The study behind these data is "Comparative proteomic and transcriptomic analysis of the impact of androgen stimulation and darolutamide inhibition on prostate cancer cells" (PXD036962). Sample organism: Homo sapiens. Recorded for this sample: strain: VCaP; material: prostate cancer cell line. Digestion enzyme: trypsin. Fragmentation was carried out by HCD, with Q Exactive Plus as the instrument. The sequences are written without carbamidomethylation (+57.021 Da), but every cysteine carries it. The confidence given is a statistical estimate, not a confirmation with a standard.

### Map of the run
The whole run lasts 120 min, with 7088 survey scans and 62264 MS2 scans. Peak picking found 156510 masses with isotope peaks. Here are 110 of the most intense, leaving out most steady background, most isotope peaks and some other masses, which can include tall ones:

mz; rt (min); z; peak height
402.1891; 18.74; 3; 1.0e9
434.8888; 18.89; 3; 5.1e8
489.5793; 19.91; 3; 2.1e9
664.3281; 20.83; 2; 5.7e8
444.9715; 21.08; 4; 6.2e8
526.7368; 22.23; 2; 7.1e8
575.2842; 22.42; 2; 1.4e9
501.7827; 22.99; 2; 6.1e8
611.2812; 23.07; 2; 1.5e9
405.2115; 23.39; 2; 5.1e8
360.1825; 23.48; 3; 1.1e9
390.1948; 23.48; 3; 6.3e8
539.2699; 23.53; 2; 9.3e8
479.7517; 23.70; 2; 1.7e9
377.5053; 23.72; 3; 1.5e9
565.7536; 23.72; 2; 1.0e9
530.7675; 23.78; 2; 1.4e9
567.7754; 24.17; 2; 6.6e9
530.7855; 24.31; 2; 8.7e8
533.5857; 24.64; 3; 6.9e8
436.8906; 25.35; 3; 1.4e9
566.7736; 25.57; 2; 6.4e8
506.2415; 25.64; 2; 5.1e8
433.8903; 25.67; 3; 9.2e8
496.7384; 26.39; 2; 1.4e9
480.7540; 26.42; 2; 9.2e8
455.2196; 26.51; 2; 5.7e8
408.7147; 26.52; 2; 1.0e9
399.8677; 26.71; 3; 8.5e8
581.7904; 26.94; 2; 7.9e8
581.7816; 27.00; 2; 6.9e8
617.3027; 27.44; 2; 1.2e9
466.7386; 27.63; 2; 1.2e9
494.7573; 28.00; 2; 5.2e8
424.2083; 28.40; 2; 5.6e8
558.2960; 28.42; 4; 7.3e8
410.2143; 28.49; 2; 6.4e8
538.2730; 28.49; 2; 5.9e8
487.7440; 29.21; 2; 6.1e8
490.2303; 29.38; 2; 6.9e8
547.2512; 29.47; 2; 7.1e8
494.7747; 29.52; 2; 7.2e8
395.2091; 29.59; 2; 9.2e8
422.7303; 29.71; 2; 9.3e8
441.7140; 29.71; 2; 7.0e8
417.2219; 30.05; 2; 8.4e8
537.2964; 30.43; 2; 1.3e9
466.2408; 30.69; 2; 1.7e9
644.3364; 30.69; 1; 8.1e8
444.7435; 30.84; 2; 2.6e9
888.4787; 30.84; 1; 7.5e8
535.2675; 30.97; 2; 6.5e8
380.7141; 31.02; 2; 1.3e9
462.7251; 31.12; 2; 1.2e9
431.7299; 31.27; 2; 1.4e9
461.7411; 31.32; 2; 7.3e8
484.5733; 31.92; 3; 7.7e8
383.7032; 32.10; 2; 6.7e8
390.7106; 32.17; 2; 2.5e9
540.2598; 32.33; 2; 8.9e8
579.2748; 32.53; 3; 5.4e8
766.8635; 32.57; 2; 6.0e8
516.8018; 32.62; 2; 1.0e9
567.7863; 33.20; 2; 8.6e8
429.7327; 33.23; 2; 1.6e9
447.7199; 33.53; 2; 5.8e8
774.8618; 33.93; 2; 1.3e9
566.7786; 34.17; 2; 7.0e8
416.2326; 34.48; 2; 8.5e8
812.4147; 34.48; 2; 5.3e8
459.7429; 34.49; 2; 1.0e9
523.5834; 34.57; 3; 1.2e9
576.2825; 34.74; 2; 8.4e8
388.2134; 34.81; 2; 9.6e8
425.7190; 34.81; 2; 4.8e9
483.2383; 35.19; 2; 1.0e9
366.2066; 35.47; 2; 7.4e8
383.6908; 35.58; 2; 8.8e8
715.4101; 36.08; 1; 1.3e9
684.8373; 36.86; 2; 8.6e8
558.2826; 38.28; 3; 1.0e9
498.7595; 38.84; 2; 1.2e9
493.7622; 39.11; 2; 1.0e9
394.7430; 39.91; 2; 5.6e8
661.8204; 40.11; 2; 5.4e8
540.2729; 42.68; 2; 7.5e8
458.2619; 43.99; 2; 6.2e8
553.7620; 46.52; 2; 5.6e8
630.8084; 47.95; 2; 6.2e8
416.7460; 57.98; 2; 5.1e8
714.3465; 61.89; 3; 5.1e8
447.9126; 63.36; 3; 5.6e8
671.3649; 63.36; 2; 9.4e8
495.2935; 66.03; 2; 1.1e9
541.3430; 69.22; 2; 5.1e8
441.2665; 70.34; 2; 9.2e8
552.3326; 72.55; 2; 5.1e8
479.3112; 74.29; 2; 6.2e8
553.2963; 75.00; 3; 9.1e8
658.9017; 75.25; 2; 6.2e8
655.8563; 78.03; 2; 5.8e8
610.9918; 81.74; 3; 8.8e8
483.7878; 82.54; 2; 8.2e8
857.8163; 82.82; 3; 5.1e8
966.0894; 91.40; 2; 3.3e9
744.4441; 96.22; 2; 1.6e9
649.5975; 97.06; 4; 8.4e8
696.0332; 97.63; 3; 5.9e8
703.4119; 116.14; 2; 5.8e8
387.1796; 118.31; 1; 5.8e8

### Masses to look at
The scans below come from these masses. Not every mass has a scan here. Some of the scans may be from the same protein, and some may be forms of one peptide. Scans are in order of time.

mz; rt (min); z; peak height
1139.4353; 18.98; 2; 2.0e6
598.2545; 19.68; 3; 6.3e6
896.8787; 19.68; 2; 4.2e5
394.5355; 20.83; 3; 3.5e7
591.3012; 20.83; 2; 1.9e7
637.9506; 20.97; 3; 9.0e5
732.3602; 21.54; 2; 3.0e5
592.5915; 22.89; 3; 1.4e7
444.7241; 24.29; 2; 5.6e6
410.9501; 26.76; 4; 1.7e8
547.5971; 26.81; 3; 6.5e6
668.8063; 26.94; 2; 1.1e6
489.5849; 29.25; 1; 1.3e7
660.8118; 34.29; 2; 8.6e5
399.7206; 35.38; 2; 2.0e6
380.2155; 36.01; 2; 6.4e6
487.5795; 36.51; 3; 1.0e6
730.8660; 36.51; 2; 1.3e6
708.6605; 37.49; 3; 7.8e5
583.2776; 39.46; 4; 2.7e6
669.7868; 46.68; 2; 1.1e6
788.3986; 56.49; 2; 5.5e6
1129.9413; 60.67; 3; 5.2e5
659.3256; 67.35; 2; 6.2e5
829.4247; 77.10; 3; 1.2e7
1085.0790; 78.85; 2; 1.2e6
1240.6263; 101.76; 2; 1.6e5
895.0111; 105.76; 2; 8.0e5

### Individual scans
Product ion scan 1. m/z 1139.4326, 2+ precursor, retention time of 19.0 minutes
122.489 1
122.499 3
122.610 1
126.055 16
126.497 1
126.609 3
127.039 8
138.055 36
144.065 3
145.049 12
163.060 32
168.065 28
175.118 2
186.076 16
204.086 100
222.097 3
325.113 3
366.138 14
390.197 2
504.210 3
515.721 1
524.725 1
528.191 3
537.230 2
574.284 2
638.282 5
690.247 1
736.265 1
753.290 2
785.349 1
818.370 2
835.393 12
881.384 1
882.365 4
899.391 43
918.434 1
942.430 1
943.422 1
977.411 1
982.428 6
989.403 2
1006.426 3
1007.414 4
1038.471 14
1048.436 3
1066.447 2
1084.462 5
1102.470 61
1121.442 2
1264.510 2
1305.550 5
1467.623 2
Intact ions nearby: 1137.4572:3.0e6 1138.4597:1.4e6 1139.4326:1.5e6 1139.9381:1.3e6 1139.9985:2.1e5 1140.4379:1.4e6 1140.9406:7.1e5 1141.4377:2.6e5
Best candidate: N(HexNAc2Hex6)FTM(ox)NEK
Confidence in the match: 90%
Source protein: Gamma-glutamyl hydrolase (GGH, Q92820)
Ions assigned: 390.197 = y(3), 537.230 = y(4), 638.282 = y(5), 785.349 = y(6), 753.290 = b(6), 574.284 = y(5)-CH4SO, 736.265 = b(6)-NH3, 138.055 = HexNAc fragment, 144.065 = HexNAc fragment, 168.065 = HexNAc-2H2O, 186.076 = HexNAc-H2O, 204.086 = HexNAc, 366.138 = HexHexNAc, 528.191 = Hex2HexNAc, 899.391 = Y0, 1102.470 = Y1, 1305.550 = Y2

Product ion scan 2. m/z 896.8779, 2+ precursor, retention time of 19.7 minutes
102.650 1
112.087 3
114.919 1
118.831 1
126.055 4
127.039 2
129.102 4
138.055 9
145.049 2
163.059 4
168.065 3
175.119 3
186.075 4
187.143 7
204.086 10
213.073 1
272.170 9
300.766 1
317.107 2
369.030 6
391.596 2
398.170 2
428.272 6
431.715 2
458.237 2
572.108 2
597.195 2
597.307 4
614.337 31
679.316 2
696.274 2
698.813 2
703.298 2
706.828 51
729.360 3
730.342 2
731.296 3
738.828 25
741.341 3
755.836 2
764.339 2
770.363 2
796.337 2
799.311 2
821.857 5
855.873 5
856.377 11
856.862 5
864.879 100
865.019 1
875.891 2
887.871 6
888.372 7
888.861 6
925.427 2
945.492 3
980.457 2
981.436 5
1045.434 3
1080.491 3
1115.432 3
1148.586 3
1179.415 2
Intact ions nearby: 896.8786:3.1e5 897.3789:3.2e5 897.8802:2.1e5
Best candidate: GGSN(deam)GGSNVGM(ox)EDGERPR
Confidence in the match: 90%
Source protein: Protein PRRC2A (PRRC2A, P48634)
Ions assigned: 175.119 = y(1), 272.170 = y(2), 428.272 = y(3), 614.337 = y(5), 729.360 = y(6), 738.828 = y(14)++, 796.337 = y(15)++, 317.107 = b(4), 731.296 = b(9), 1179.415 = b(13), 597.307 = y(5)-NH3, 1045.434 = y(9)-NH3, 706.828 = y(14)-CH4SO++, 764.339 = y(15)-CH4SO++, 703.298 = a(9), 864.879 = parent-CH4SO++, 887.871 = parent-H2O++, 888.372 = parent-NH3++, 112.087 = R-NH3 immonium

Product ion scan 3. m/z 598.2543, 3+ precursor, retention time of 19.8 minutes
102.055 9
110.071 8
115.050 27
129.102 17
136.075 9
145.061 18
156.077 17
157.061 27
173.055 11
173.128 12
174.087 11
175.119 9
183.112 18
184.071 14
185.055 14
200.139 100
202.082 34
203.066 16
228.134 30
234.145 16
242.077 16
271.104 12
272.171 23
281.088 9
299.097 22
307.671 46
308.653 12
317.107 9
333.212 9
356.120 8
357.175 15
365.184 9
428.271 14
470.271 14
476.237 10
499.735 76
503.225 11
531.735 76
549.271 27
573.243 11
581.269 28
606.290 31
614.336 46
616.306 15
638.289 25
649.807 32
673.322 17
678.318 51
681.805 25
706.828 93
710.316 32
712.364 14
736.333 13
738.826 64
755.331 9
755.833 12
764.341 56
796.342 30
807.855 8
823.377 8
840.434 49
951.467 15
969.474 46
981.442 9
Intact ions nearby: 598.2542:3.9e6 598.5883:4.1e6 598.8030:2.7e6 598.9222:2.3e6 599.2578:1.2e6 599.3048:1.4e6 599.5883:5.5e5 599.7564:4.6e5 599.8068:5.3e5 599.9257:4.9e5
Same neutral mass as scan 2, in a different charge state and at about the same time. Shared peaks include scan 2's b(4), y(1), y(2), y(3), y(5), y(14)++ and y(15)++.
Best candidate: GGSN(deam)GGSNVGM(ox)EDGERPR
Confidence in the match: 99%
Source protein: Protein PRRC2A (PRRC2A, P48634)
Ions assigned: 175.119 = y(1), 272.171 = y(2), 428.271 = y(3), 614.336 = y(5), 307.671 = y(5)++, 365.184 = y(6)++, 503.225 = y(8)++, 531.735 = y(9)++, 581.269 = y(10)++, 638.289 = y(11)++, 681.805 = y(12)++, 710.316 = y(13)++, 738.826 = y(14)++, 796.342 = y(15)++, 115.050 = b(2), 202.082 = b(3), 317.107 = b(4), 499.735 = y(9)-CH4SO++, 549.271 = y(10)-CH4SO++, 606.290 = y(11)-CH4SO++, 649.807 = y(12)-CH4SO++, 678.318 = y(13)-CH4SO++, 706.828 = y(14)-CH4SO++, 764.341 = y(15)-CH4SO++, 184.071 = b(3)-H2O, 299.097 = b(4)-H2O, 356.120 = b(5)-H2O, 174.087 = a(3), 102.055 = E immonium

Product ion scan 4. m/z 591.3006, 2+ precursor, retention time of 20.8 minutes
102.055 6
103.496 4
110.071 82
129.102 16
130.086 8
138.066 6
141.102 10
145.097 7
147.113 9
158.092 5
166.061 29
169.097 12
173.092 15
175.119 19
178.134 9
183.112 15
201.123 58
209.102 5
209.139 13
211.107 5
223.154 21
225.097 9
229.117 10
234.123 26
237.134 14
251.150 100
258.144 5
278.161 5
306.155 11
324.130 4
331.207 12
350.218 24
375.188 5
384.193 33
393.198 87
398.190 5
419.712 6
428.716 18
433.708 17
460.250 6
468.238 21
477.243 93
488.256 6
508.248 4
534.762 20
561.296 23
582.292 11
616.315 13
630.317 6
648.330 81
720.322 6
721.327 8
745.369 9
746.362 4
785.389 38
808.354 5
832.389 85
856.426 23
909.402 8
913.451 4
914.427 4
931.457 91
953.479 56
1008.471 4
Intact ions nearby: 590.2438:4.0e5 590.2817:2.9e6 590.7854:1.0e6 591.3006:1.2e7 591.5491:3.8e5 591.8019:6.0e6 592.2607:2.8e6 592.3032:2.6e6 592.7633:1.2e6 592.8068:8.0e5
Best candidate: EVPAHSTEVGR
Confidence in the match: 99%
Source protein: Leucine-rich repeat flightless-interacting protein 1 (LRRFIP1, Q32MZ4)
Ions assigned: 175.119 = y(1), 331.207 = y(3), 460.250 = y(4), 561.296 = y(5), 648.330 = y(6), 785.389 = y(7), 393.198 = y(7)++, 856.426 = y(8), 428.716 = y(8)++, 953.479 = y(9), 477.243 = y(9)++, 229.117 = b(2), 158.092 = y(1)-NH3, 630.317 = y(6)-H2O, 384.193 = y(7)-H2O++, 419.712 = y(8)-H2O++, 468.238 = y(9)-H2O++, 211.107 = b(2)-H2O, 102.055 = a(1), 201.123 = a(2), 582.292 = parent-H2O++, 141.102 = internal PA-CO, 169.097 = internal PA, 209.102 = internal AH, 225.097 = internal HS, 306.155 = internal PAH, 110.071 = H immonium

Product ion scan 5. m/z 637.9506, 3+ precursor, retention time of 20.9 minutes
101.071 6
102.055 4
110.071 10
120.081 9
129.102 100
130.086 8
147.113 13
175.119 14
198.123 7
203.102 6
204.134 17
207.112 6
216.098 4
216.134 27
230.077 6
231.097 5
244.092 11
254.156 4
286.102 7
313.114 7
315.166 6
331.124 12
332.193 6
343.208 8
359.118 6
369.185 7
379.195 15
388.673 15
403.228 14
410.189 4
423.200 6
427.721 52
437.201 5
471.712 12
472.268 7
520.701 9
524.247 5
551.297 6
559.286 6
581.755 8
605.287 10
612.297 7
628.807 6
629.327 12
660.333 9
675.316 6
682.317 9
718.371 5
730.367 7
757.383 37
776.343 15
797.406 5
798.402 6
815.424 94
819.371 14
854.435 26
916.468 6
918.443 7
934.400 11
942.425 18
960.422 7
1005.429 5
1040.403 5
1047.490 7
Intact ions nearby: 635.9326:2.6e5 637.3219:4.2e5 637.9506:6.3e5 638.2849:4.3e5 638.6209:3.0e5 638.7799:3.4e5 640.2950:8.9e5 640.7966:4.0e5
Best candidate: M(ox)ANNTKELEDCEQANK isolated at M+1
Confidence in the match: 55%
Source protein: ERO1-like protein beta (ERO1B, Q86YB8), if the peptide is right
Ions assigned: 147.113 = y(1), 332.193 = y(3), 682.317 = y(11)++, 918.443 = b(8), 1047.490 = b(9), 524.247 = b(9)++, 581.755 = b(10)++, 129.102 = y(1)-H2O, 130.086 = y(1)-NH3, 315.166 = y(3)-NH3, 101.071 = Q immonium, 102.055 = E immonium

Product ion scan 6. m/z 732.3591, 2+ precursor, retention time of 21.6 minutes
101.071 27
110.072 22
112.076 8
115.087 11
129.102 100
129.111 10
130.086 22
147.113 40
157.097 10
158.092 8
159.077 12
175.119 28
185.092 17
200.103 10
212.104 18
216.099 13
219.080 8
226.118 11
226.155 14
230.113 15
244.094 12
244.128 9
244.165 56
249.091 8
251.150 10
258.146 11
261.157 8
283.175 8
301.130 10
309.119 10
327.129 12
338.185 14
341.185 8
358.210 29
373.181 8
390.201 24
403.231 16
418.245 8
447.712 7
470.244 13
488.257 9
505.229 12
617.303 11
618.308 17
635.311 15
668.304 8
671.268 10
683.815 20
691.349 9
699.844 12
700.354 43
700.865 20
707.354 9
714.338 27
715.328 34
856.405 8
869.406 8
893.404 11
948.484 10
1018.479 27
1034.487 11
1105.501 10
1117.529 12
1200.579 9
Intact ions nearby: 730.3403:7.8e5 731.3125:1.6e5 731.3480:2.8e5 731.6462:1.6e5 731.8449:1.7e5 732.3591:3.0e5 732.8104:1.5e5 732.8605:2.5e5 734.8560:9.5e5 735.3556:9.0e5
Best candidate: KAM(ox)VSNAQLDNEK
Confidence in the match: 99%
Source protein: Leucine-rich repeat flightless-interacting protein 1 (LRRFIP1, Q32MZ4) (or a close relative)
Ions assigned: 147.113 = y(1), 390.201 = y(3), 505.229 = y(4), 618.308 = y(5), 1018.479 = y(9), 1117.529 = y(10), 668.304 = y(12)++, 129.102 = y(1)-H2O, 130.086 = y(1)-NH3, 258.146 = y(2)-H2O, 1200.579 = y(11)-CH4SO, 283.175 = b(3)-CH4SO, 700.354 = b(7)-H2O, 101.071 = Q immonium

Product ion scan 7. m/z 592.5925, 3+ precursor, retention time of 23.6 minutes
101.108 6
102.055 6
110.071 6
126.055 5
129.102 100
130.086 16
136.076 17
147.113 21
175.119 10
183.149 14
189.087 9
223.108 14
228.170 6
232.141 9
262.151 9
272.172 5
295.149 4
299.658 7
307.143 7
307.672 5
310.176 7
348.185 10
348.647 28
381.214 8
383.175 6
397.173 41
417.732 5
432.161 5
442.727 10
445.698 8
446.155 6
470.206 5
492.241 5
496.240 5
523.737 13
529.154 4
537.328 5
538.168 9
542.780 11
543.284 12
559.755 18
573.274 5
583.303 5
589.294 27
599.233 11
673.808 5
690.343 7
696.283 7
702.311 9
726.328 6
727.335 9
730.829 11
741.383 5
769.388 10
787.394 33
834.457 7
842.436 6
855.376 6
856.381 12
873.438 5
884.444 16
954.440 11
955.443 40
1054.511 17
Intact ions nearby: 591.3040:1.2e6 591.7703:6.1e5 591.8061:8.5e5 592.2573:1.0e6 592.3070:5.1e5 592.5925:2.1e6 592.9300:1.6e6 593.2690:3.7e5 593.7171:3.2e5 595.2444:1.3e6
Relative to scan 3, the neutral mass is about 16.99 Da lighter. Shared peaks include that scan's y(1), y(2) and y(5)++.
Best candidate: GGSNGGSNVGMEDGERPR
Confidence in the match: 90%
Source protein: Protein PRRC2A (PRRC2A, P48634)
Ions assigned: 175.119 = y(1), 272.172 = y(2), 307.672 = y(5)++, 523.737 = y(9)++, 573.274 = y(10)++, 673.808 = y(12)++, 730.829 = y(14)++, 102.055 = E immonium
Probable co-eluting peptide: KVVETEDAYK, 2+, precursor 591.31. Ions: 147.113 = y(1), 228.170 = b(2), 310.176 = y(2), 381.214 = y(3), 496.240 = y(4), 726.328 = y(6), 855.376 = y(7), 954.440 = y(8)

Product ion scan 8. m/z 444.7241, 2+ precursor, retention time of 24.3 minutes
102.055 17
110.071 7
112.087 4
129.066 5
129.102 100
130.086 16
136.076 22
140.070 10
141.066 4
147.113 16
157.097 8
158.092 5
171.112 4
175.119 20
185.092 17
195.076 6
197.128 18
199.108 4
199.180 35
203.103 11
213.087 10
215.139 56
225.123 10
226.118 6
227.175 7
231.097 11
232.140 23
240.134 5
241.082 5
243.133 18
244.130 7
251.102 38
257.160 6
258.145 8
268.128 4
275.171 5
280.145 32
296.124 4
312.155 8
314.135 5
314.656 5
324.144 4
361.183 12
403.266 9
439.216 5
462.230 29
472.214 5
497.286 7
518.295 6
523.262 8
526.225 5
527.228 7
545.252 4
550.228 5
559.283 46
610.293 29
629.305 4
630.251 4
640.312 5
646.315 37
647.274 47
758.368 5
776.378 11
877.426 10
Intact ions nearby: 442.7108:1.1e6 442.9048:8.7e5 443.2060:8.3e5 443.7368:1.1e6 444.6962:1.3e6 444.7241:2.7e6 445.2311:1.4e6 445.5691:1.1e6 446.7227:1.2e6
Best candidate: ELSPTEGR
Confidence in the match: 99%
Source protein: Probable E3 ubiquitin-protein ligase HERC3 (HERC3, Q15034)
Ions assigned: 175.119 = y(1), 232.140 = y(2), 361.183 = y(3), 462.230 = y(4), 559.283 = y(5), 280.145 = y(5)++, 646.315 = y(6), 243.133 = b(2), 158.092 = y(1)-NH3, 314.656 = y(6)-H2O++, 225.123 = b(2)-H2O, 312.155 = b(3)-H2O, 102.055 = a(1), 215.139 = a(2), 112.087 = R-NH3 immonium

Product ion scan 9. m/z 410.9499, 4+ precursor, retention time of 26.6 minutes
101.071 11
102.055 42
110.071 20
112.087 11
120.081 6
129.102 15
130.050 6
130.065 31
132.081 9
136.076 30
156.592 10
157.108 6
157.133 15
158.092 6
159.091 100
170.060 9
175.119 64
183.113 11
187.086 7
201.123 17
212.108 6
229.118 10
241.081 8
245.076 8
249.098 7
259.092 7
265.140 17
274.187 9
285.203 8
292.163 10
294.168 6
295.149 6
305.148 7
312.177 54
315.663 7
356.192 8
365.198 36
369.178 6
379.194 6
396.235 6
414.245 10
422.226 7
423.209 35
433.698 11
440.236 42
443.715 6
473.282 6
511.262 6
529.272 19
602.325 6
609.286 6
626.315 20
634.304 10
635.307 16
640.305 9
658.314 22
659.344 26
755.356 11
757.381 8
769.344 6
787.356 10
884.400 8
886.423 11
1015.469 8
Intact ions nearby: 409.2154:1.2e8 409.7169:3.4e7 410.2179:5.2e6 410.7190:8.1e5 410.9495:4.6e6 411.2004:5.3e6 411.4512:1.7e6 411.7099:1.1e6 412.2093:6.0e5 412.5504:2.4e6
Best candidate: RKEDEVEEWQHR
Confidence in the match: 99%
Source protein: Ezrin (EZR, P15311)
Ions assigned: 175.119 = y(1), 312.177 = y(2), 156.592 = y(2)++, 440.236 = y(3), 626.315 = y(4), 755.356 = y(5), 884.400 = y(6), 285.203 = b(2), 414.245 = b(3), 529.272 = b(4), 265.140 = b(4)++, 658.314 = b(5), 757.381 = b(6), 379.194 = b(6)++, 886.423 = b(7), 443.715 = b(7)++, 1015.469 = b(8), 157.108 = y(1)-H2O, 158.092 = y(1)-NH3, 294.168 = y(2)-H2O, 295.149 = y(2)-NH3, 422.226 = y(3)-H2O, 423.209 = y(3)-NH3, 212.108 = y(3)-NH3++, 609.286 = y(4)-NH3, 305.148 = y(4)-NH3++, 369.178 = y(5)-H2O++, 433.698 = y(6)-H2O++, 396.235 = b(3)-H2O, 511.262 = b(4)-H2O, 640.305 = b(5)-H2O, 201.123 = internal EV-CO, 229.118 = internal EV, 241.081 = internal EE-H2O, 245.076 = internal ED, 259.092 = internal EE, 101.071 = Q immonium, 102.055 = E immonium, 110.071 = H immonium, 112.087 = R-NH3 immonium, 159.091 = W immonium

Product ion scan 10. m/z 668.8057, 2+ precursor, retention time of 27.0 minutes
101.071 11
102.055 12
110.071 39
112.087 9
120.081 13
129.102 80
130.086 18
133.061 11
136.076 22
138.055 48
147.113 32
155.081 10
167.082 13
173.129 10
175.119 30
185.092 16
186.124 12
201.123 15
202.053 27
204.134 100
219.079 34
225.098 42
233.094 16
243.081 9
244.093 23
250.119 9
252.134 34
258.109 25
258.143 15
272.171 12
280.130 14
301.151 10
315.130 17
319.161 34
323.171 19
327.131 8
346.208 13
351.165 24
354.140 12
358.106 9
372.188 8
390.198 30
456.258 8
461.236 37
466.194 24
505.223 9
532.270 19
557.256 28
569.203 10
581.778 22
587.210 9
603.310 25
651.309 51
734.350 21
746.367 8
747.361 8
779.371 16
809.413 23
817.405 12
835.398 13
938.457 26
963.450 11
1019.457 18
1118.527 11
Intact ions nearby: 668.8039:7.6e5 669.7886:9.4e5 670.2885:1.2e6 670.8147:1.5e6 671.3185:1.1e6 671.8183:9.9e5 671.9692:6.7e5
Relative to scan 6, this peptide measures about 127.11 Da lighter. Recurring here: that scan's y(1), y(3) and y(4).
Best candidate: AM(ox)VSN(deam)AQLDNEK
Confidence in the match: 90%
Source protein: Leucine-rich repeat flightless-interacting protein 1 (LRRFIP1, Q32MZ4) (or a close relative)
Ions assigned: 147.113 = y(1), 390.198 = y(3), 505.223 = y(4), 746.367 = y(6), 817.405 = y(7), 1019.457 = y(9), 1118.527 = y(10), 219.079 = b(2), 129.102 = y(1)-H2O, 130.086 = y(1)-NH3, 258.143 = y(2)-H2O, 372.188 = y(3)-H2O, 155.081 = b(2)-CH4SO, 101.071 = Q immonium, 102.055 = E immonium

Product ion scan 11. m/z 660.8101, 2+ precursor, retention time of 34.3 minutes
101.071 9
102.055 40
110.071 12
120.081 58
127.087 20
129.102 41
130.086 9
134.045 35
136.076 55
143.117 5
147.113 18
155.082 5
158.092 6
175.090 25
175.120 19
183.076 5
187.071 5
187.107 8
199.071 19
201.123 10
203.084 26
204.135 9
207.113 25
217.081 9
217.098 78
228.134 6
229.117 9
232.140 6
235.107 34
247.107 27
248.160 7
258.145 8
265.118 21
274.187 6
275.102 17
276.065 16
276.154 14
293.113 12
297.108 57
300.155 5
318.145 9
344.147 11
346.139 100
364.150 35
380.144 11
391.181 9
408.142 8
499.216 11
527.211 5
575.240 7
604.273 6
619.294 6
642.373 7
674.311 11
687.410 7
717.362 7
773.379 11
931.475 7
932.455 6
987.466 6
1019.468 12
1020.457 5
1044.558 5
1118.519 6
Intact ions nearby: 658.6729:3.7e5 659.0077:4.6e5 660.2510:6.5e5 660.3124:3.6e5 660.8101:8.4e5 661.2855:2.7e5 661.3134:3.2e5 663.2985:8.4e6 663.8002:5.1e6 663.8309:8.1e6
Relative to scan 10, the neutral mass is about 15.99 Da lighter. Shared peaks include scan 10's y(1), y(9) and y(10). Moved by the same mass: that scan's b(2) to 203.084.
Best candidate: AMVSNAQLDN(deam)EK
Confidence in the match: 85%
Source protein: Leucine-rich repeat flightless-interacting protein 1 (LRRFIP1, Q32MZ4) (or a close relative)
Ions assigned: 147.113 = y(1), 276.154 = y(2), 391.181 = y(3), 619.294 = y(5), 1019.468 = y(9), 1118.519 = y(10), 203.084 = b(2), 129.102 = y(1)-H2O, 130.086 = y(1)-NH3, 258.145 = y(2)-H2O, 175.090 = a(2), 101.071 = Q immonium, 102.055 = E immonium

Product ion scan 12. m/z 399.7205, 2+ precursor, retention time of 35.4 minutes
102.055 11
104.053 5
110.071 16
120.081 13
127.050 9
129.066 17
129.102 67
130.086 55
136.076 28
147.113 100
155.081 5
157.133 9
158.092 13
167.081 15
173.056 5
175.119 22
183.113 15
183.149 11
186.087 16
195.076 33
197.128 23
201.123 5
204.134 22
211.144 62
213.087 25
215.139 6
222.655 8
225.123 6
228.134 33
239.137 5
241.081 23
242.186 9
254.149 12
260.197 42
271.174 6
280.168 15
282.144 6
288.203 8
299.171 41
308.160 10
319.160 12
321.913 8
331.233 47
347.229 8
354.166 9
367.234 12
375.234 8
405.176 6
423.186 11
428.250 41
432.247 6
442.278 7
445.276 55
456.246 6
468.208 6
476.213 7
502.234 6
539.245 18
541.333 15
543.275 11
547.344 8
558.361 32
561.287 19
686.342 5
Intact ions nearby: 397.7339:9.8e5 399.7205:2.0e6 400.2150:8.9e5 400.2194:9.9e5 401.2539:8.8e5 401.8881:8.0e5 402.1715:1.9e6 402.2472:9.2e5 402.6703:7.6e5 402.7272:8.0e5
Best candidate: EE(-h2o)LNALK
Confidence in the match: 45%
Also possible: E(-h2o)ELNALK (45%)
Localization is not certain.
Source protein: Leucine-rich repeat flightless-interacting protein 1 (LRRFIP1, Q32MZ4)
Ions assigned for the leading candidate: 147.113 = y(1), 260.197 = y(2), 331.233 = y(3), 445.276 = y(4), 558.361 = y(5), 241.081 = b(2), 354.166 = b(3), 468.208 = b(4), 539.245 = b(5), 129.102 = y(1)-H2O, 130.086 = y(1)-NH3, 242.186 = y(2)-H2O, 428.250 = y(4)-NH3, 541.333 = y(5)-NH3, 271.174 = y(5)-NH3++, 102.055 = a(1), 213.087 = a(2), 158.092 = internal NA-CO, 186.087 = internal NA, 197.128 = internal E(-h2o)L-CO, 225.123 = internal E(-h2o)L, 228.134 = internal LN, 299.171 = internal LNA

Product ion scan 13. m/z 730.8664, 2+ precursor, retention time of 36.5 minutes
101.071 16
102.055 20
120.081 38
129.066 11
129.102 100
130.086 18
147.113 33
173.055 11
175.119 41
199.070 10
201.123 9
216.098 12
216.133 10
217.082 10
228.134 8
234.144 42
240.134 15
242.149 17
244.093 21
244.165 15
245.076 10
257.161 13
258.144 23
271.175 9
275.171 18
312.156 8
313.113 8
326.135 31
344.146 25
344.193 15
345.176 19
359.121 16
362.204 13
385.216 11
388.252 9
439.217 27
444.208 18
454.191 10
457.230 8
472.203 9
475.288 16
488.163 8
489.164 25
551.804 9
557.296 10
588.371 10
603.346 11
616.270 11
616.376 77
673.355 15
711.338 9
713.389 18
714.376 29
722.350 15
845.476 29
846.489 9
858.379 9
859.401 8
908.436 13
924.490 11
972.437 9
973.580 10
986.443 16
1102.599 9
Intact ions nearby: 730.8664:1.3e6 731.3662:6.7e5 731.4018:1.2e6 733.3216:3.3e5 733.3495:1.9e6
Best candidate: N(deam)GADEKLEQIQSK
Confidence in the match: 99%
Source protein: Activating transcription factor 7-interacting protein 1 (ATF7IP, Q6VMQ6)
Ions assigned: 147.113 = y(1), 234.144 = y(2), 362.204 = y(3), 475.288 = y(4), 603.346 = y(5), 845.476 = y(7), 973.580 = y(8), 1102.599 = y(9), 551.804 = y(9)++, 673.355 = y(12)++, 173.055 = b(2), 244.093 = b(3), 359.121 = b(4), 488.163 = b(5), 858.379 = b(8), 986.443 = b(9), 129.102 = y(1)-H2O, 130.086 = y(1)-NH3, 216.133 = y(2)-H2O, 344.193 = y(3)-H2O, 345.176 = y(3)-NH3, 714.376 = y(6)-H2O, 711.338 = b(7)-H2O, 216.098 = a(3), 722.350 = parent-NH3++, 444.208 = internal ADEK, 101.071 = Q immonium, 102.055 = E immonium

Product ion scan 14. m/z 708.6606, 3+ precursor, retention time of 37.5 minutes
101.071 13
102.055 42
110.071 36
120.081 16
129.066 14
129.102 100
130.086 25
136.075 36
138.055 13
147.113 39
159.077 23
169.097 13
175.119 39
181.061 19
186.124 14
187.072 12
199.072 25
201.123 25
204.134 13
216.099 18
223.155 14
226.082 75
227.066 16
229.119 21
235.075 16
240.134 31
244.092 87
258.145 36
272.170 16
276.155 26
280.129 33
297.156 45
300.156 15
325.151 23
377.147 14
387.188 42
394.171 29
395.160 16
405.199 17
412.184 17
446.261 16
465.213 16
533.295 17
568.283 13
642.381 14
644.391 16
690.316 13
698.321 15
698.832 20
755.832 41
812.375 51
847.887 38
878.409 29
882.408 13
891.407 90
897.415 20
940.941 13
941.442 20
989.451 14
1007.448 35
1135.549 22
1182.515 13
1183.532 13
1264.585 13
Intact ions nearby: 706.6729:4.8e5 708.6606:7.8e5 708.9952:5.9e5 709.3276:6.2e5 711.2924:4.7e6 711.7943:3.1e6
Best candidate: ENVSALDMEKESEEKEEK
Confidence in the match: 99%
Source protein: Pinin (PNN, Q9H307)
Ions assigned: 147.113 = y(1), 276.155 = y(2), 405.199 = y(3), 533.295 = y(4), 878.409 = y(7), 1007.448 = y(8), 1135.549 = y(9), 568.283 = y(9)++, 1264.585 = y(10), 698.321 = y(11)++, 755.832 = y(12)++, 812.375 = y(13)++, 847.887 = y(14)++, 891.407 = y(15)++, 940.941 = y(16)++, 244.092 = b(2), 129.102 = y(1)-H2O, 130.086 = y(1)-NH3, 258.145 = y(2)-H2O, 387.188 = y(3)-H2O, 882.408 = y(15)-H2O++, 226.082 = b(2)-H2O, 227.066 = b(2)-NH3, 325.151 = b(3)-H2O, 412.184 = b(4)-H2O, 102.055 = a(1), 216.099 = a(2), 159.077 = internal SA, 201.123 = internal LD-CO, 229.119 = internal LD, 300.156 = internal ALD, 941.442 = y(16)++ isotope

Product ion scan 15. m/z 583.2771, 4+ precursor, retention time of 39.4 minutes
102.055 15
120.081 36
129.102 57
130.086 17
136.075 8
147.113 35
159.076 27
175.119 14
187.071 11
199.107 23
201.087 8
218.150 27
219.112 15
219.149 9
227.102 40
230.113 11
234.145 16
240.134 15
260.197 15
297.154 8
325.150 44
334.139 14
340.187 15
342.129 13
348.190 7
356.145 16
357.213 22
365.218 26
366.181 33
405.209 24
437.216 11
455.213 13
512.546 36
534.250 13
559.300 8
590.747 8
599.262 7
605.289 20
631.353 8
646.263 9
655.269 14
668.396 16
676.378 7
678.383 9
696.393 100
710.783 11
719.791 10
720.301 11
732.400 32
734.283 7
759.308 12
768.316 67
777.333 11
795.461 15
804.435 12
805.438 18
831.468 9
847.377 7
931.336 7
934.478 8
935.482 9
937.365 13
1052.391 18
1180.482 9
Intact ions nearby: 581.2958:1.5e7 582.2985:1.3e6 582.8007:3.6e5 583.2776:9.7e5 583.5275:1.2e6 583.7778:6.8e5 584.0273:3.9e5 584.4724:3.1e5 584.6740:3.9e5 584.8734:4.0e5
Best candidate: KLDPEIVPEEKDCGDAEGNSK
Confidence in the match: 99%
Source protein: mRNA cap guanine-N(7) methyltransferase (RNMT, O43148)
Ions assigned: 147.113 = y(1), 234.145 = y(2), 348.190 = y(3), 405.209 = y(4), 534.250 = y(5), 605.289 = y(6), 777.333 = y(8), 937.365 = y(9), 1052.391 = y(10), 1180.482 = y(11), 590.747 = y(11)++, 655.269 = y(12)++, 719.791 = y(13)++, 768.316 = y(14)++, 512.546 = y(14)+++, 357.213 = b(3), 696.393 = b(6), 795.461 = b(7), 129.102 = y(1)-H2O, 130.086 = y(1)-NH3, 646.263 = y(12)-H2O++, 710.783 = y(13)-H2O++, 759.308 = y(14)-H2O++, 340.187 = b(3)-NH3, 678.383 = b(6)-H2O, 668.396 = a(6), 159.076 = internal DA-CO, 187.071 = internal DA, 199.107 = internal PE-CO, 201.087 = internal AE, 227.102 = internal PE, 342.129 = internal DPE, 356.145 = internal PEE, 455.213 = internal LDPE, 599.262 = internal PEEKD, 102.055 = E immonium

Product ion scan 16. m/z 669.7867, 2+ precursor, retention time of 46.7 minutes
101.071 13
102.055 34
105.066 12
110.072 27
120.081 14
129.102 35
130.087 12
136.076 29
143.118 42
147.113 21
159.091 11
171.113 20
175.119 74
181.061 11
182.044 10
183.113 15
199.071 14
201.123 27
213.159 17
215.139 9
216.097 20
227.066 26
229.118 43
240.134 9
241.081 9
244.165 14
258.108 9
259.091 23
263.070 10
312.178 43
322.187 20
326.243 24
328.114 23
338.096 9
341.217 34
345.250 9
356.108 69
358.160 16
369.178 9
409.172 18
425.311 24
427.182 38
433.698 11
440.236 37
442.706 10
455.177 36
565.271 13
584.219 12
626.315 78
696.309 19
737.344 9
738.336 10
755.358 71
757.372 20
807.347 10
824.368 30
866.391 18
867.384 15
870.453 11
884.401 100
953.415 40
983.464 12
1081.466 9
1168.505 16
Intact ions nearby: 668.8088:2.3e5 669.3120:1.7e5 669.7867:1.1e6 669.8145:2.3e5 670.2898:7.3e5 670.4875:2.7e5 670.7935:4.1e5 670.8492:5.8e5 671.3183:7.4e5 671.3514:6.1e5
Compared with scan 9, the neutral mass is about 302.21 Da lighter. Recurring here: that scan's y(1), y(2), y(3), y(4), y(5) and y(6). Shifted by that mass: that scan's b(4) to 227.066 (b(2) here), b(5) to 356.108 (b(3) here), b(6) to 455.177 (b(4) here), b(7) to 584.219 (b(5) here).
Best candidate: ED(-h2o)EVEEWQHR
Confidence in the match: 60%
Also possible: E(-h2o)DEVEEWQHR (15%); EDE(-h2o)VEEWQHR (15%)
Localization is not certain.
Source protein: Ezrin (EZR, P15311)
Ions assigned for the leading candidate: 175.119 = y(1), 312.178 = y(2), 440.236 = y(3), 626.315 = y(4), 755.358 = y(5), 884.401 = y(6), 442.706 = y(6)++, 983.464 = y(7), 227.066 = b(2), 356.108 = b(3), 455.177 = b(4), 584.219 = b(5), 737.344 = y(5)-H2O, 738.336 = y(5)-NH3, 369.178 = y(5)-H2O++, 866.391 = y(6)-H2O, 433.698 = y(6)-H2O++, 338.096 = b(3)-H2O, 102.055 = a(1), 199.071 = a(2), 328.114 = a(3), 427.182 = a(4), 201.123 = internal EV-CO, 229.118 = internal EV, 241.081 = internal EE-H2O, 259.091 = internal EE, 358.160 = internal EVE, 101.071 = Q immonium, 110.072 = H immonium, 159.091 = W immonium

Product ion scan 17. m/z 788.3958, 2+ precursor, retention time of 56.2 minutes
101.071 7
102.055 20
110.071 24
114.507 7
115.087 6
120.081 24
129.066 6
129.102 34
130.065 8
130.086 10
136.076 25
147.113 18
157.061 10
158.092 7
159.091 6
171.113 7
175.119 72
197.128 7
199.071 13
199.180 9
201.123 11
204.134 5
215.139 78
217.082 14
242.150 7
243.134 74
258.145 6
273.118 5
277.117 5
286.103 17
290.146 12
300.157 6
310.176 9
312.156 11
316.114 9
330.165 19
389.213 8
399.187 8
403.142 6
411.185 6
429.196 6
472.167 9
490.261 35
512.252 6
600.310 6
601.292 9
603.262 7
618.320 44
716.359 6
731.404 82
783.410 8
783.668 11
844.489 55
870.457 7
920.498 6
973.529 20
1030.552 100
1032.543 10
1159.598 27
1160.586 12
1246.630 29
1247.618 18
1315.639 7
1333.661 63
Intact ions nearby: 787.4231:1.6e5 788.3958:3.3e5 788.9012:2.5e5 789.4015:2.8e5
Best candidate: LESSEGEIIQTVDR
Confidence in the match: 99%
Source protein: Protein SCAF11 (SCAF11, Q99590)
Ions assigned: 175.119 = y(1), 290.146 = y(2), 389.213 = y(3), 490.261 = y(4), 618.320 = y(5), 731.404 = y(6), 844.489 = y(7), 973.529 = y(8), 1030.552 = y(9), 1159.598 = y(10), 1246.630 = y(11), 1333.661 = y(12), 243.134 = b(2), 330.165 = b(3), 603.262 = b(6), 158.092 = y(1)-NH3, 273.118 = y(2)-NH3, 600.310 = y(5)-H2O, 601.292 = y(5)-NH3, 1315.639 = y(12)-H2O, 312.156 = b(3)-H2O, 399.187 = b(4)-H2O, 215.139 = a(2), 199.071 = internal ES-H2O, 201.123 = internal TV, 217.082 = internal ES, 242.150 = internal IQ, 300.157 = internal GEI, 316.114 = internal EGE, 429.196 = internal EGEI, 101.071 = Q immonium, 102.055 = E immonium

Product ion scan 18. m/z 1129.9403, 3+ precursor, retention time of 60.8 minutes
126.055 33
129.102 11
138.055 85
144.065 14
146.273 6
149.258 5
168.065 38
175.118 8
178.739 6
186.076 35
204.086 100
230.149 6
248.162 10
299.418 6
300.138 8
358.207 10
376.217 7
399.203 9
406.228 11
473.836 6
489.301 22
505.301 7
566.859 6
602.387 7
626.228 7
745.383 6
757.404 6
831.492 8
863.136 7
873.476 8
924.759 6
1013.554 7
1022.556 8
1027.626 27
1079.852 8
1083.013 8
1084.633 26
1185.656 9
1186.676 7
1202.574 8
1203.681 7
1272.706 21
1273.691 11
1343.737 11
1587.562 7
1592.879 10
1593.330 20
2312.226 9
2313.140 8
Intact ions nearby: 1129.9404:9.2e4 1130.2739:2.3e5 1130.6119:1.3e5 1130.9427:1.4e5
Best candidate: unknown

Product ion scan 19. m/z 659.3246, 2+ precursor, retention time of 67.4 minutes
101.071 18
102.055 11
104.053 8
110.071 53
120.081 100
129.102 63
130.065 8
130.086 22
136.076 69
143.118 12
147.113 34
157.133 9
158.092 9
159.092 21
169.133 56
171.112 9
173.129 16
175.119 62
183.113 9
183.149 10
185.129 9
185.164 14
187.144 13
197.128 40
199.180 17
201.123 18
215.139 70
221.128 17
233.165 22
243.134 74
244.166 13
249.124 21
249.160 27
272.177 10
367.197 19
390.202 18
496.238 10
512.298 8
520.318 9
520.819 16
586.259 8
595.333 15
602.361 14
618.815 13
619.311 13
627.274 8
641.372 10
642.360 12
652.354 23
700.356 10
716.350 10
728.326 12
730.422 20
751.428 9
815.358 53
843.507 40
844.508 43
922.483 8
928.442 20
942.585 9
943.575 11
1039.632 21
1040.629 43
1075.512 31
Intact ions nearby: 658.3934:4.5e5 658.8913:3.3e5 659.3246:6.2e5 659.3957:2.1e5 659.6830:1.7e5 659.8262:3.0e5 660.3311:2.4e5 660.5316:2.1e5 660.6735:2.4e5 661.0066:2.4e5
Best candidate: IEFISTMEGYK
Confidence in the match: 99%
Source protein: Gamma-glutamyl hydrolase (GGH, Q92820)
Ions assigned: 147.113 = y(1), 367.197 = y(3), 496.238 = y(4), 627.274 = y(5), 728.326 = y(6), 815.358 = y(7), 928.442 = y(8), 1075.512 = y(9), 243.134 = b(2), 390.202 = b(3), 129.102 = y(1)-H2O, 130.086 = y(1)-NH3, 215.139 = a(2), 102.055 = E immonium, 104.053 = M immonium, 120.081 = F immonium, 136.076 = Y immonium

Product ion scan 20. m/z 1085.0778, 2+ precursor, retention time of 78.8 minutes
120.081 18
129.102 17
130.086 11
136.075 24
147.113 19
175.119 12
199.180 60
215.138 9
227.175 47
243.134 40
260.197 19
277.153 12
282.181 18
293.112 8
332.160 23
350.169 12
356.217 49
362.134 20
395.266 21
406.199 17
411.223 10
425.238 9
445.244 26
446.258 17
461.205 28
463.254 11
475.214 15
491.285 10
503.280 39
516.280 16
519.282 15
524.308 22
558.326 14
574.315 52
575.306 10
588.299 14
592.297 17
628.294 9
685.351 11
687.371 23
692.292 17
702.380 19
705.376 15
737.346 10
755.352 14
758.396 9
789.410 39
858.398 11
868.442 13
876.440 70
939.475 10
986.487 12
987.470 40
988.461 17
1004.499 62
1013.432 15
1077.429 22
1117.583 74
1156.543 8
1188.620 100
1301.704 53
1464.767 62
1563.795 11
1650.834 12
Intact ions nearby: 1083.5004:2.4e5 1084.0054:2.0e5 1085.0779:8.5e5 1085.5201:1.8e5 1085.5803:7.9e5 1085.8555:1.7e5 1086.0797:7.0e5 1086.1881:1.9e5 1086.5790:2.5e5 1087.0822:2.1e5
Best candidate: IIEYSVYLAIQSSQAGGELK
Confidence in the match: 99%
Source protein: Host cell factor 1 (HCFC1, P51610)
Ions assigned: 147.113 = y(1), 260.197 = y(2), 446.258 = y(4), 503.280 = y(5), 574.315 = y(6), 702.380 = y(7), 789.410 = y(8), 876.440 = y(9), 1004.499 = y(10), 1117.583 = y(11), 1188.620 = y(12), 1301.704 = y(13), 1464.767 = y(14), 227.175 = b(2), 356.217 = b(3), 519.282 = b(4), 705.376 = b(6), 868.442 = b(7), 129.102 = y(1)-H2O, 130.086 = y(1)-NH3, 685.351 = y(7)-NH3, 986.487 = y(10)-H2O, 987.470 = y(10)-NH3, 588.299 = b(5)-H2O, 687.371 = b(6)-H2O, 199.180 = a(2), 491.285 = a(4), 215.138 = internal IE-CO, 243.134 = internal IE, 277.153 = internal YL, 293.112 = internal EY, 332.160 = internal YSV-H2O, 350.169 = internal YSV, 406.199 = internal IEY, 463.254 = internal SVYL, 136.075 = Y immonium

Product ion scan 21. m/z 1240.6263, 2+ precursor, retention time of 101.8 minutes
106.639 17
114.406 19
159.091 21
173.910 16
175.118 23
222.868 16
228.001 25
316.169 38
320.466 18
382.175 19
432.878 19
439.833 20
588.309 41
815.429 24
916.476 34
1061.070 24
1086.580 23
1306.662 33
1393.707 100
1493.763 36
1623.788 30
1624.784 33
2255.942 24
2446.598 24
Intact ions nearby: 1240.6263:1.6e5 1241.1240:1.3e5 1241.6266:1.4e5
Best candidate: MLAAWNGLMVSGYAVTGAVLGQDR
Confidence in the match: 90%
Source protein: Spermatogenesis-associated protein 20 (SPATA20, Q8TB22)
Ions assigned: 175.118 = y(1), 588.309 = y(5), 815.429 = y(8), 916.476 = y(9), 1086.580 = y(11), 1306.662 = y(13), 1393.707 = y(14), 1623.788 = y(16), 316.169 = b(3), 159.091 = W immonium, 1624.784 = y(16) isotope

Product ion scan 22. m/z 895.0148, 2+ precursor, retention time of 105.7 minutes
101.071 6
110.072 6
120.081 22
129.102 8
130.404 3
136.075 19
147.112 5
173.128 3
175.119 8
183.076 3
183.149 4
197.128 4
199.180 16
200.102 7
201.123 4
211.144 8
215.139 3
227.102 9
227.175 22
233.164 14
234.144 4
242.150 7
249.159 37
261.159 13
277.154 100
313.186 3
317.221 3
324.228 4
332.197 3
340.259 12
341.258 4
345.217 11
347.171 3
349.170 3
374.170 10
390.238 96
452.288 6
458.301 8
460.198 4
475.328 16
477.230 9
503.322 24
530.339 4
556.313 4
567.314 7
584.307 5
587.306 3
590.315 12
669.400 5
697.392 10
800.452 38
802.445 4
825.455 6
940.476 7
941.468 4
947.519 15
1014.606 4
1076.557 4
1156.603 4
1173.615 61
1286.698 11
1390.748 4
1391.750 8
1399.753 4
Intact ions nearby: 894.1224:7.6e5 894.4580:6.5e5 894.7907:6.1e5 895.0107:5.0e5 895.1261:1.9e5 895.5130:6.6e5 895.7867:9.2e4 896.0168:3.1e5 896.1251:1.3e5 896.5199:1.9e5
Best candidate: IYLILPEFPLLQDSK
Confidence in the match: 99%
Source protein: Probable E3 ubiquitin-protein ligase HERC3 (HERC3, Q15034)
Ions assigned: 147.112 = y(1), 234.144 = y(2), 349.170 = y(3), 477.230 = y(4), 590.315 = y(5), 800.452 = y(7), 947.519 = y(8), 1076.557 = y(9), 1173.615 = y(10), 587.306 = y(10)++, 1286.698 = y(11), 277.154 = b(2), 390.238 = b(3), 503.322 = b(4), 129.102 = y(1)-H2O, 460.198 = y(4)-NH3, 249.159 = a(2), 475.328 = a(4), 183.149 = internal LP-CO, 199.180 = internal LI-CO, 211.144 = internal LP, 227.102 = internal PE, 227.175 = internal LI, 242.150 = internal LQ, 324.228 = internal ILP, 340.259 = internal LIL, 374.170 = internal PEF, 452.288 = internal PLLQ, 567.314 = internal PLLQD, 584.307 = internal PEFPL, 697.392 = internal PEFPLL, 101.071 = Q immonium, 120.081 = F immonium, 136.075 = Y immonium

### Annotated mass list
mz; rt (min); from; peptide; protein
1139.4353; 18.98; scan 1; N(HexNAc2Hex6)FTM(ox)NEK; GGH
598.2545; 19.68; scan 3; GGSN(deam)GGSNVGM(ox)EDGERPR; PRRC2A
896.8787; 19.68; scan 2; GGSN(deam)GGSNVGM(ox)EDGERPR; PRRC2A
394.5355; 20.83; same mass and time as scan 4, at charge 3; EVPAHSTEVGR; LRRFIP1
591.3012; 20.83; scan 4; EVPAHSTEVGR; LRRFIP1
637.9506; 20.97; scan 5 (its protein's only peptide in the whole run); M(ox)ANNTKELEDCEQANK isolated at M+1 (uncertain); ERO1B, if the peptide is right (rests on one peptide)
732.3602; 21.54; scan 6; KAM(ox)VSNAQLDNEK; LRRFIP1 (or a close relative)
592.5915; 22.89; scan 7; GGSNGGSNVGMEDGERPR; PRRC2A
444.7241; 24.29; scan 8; ELSPTEGR; HERC3
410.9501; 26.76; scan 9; RKEDEVEEWQHR; EZR
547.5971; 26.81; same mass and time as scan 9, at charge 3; RKEDEVEEWQHR; EZR
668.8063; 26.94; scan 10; AM(ox)VSN(deam)AQLDNEK; LRRFIP1 (or a close relative)
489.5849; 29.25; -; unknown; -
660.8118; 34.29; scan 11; AMVSNAQLDN(deam)EK; LRRFIP1 (or a close relative)
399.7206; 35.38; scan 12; EE(-h2o)LNALK (site uncertain); LRRFIP1
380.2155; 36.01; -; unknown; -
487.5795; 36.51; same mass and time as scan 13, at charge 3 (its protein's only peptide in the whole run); N(deam)GADEKLEQIQSK; ATF7IP (rests on one peptide)
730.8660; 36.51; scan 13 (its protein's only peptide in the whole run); N(deam)GADEKLEQIQSK; ATF7IP (rests on one peptide)
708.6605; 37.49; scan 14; ENVSALDMEKESEEKEEK; PNN
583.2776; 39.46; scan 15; KLDPEIVPEEKDCGDAEGNSK; RNMT
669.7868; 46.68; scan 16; ED(-h2o)EVEEWQHR (site uncertain); EZR
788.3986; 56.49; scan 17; LESSEGEIIQTVDR; SCAF11
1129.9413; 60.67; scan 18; unknown; -
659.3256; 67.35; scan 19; IEFISTMEGYK; GGH
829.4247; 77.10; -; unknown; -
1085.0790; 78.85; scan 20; IIEYSVYLAIQSSQAGGELK; HCFC1
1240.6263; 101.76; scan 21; MLAAWNGLMVSGYAVTGAVLGQDR; SPATA20
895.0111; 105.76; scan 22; IYLILPEFPLLQDSK; HERC3

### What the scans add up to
- Scans 1 and 19: 2 peptides of Gamma-glutamyl hydrolase (GGH, Q92820). These scans cover residues 203-209 and 225-235 of its 318 residues.
- Scans 4, 6, 10, 11 and 12: 4 peptides of Leucine-rich repeat flightless-interacting protein 1 (LRRFIP1, Q32MZ4). These scans cover residues 173-185, 283-289 and 486-496 of its 808 residues. 2 of the peptides could also come from a close relative.
- Scans 8 and 22: 2 peptides of Probable E3 ubiquitin-protein ligase HERC3 (HERC3, Q15034). These scans cover residues 506-520 and 829-836 of its 1050 residues.
- Scans 9 and 16: 2 peptides of Ezrin (EZR, P15311). These scans cover residues 437-448 of its 586 residues.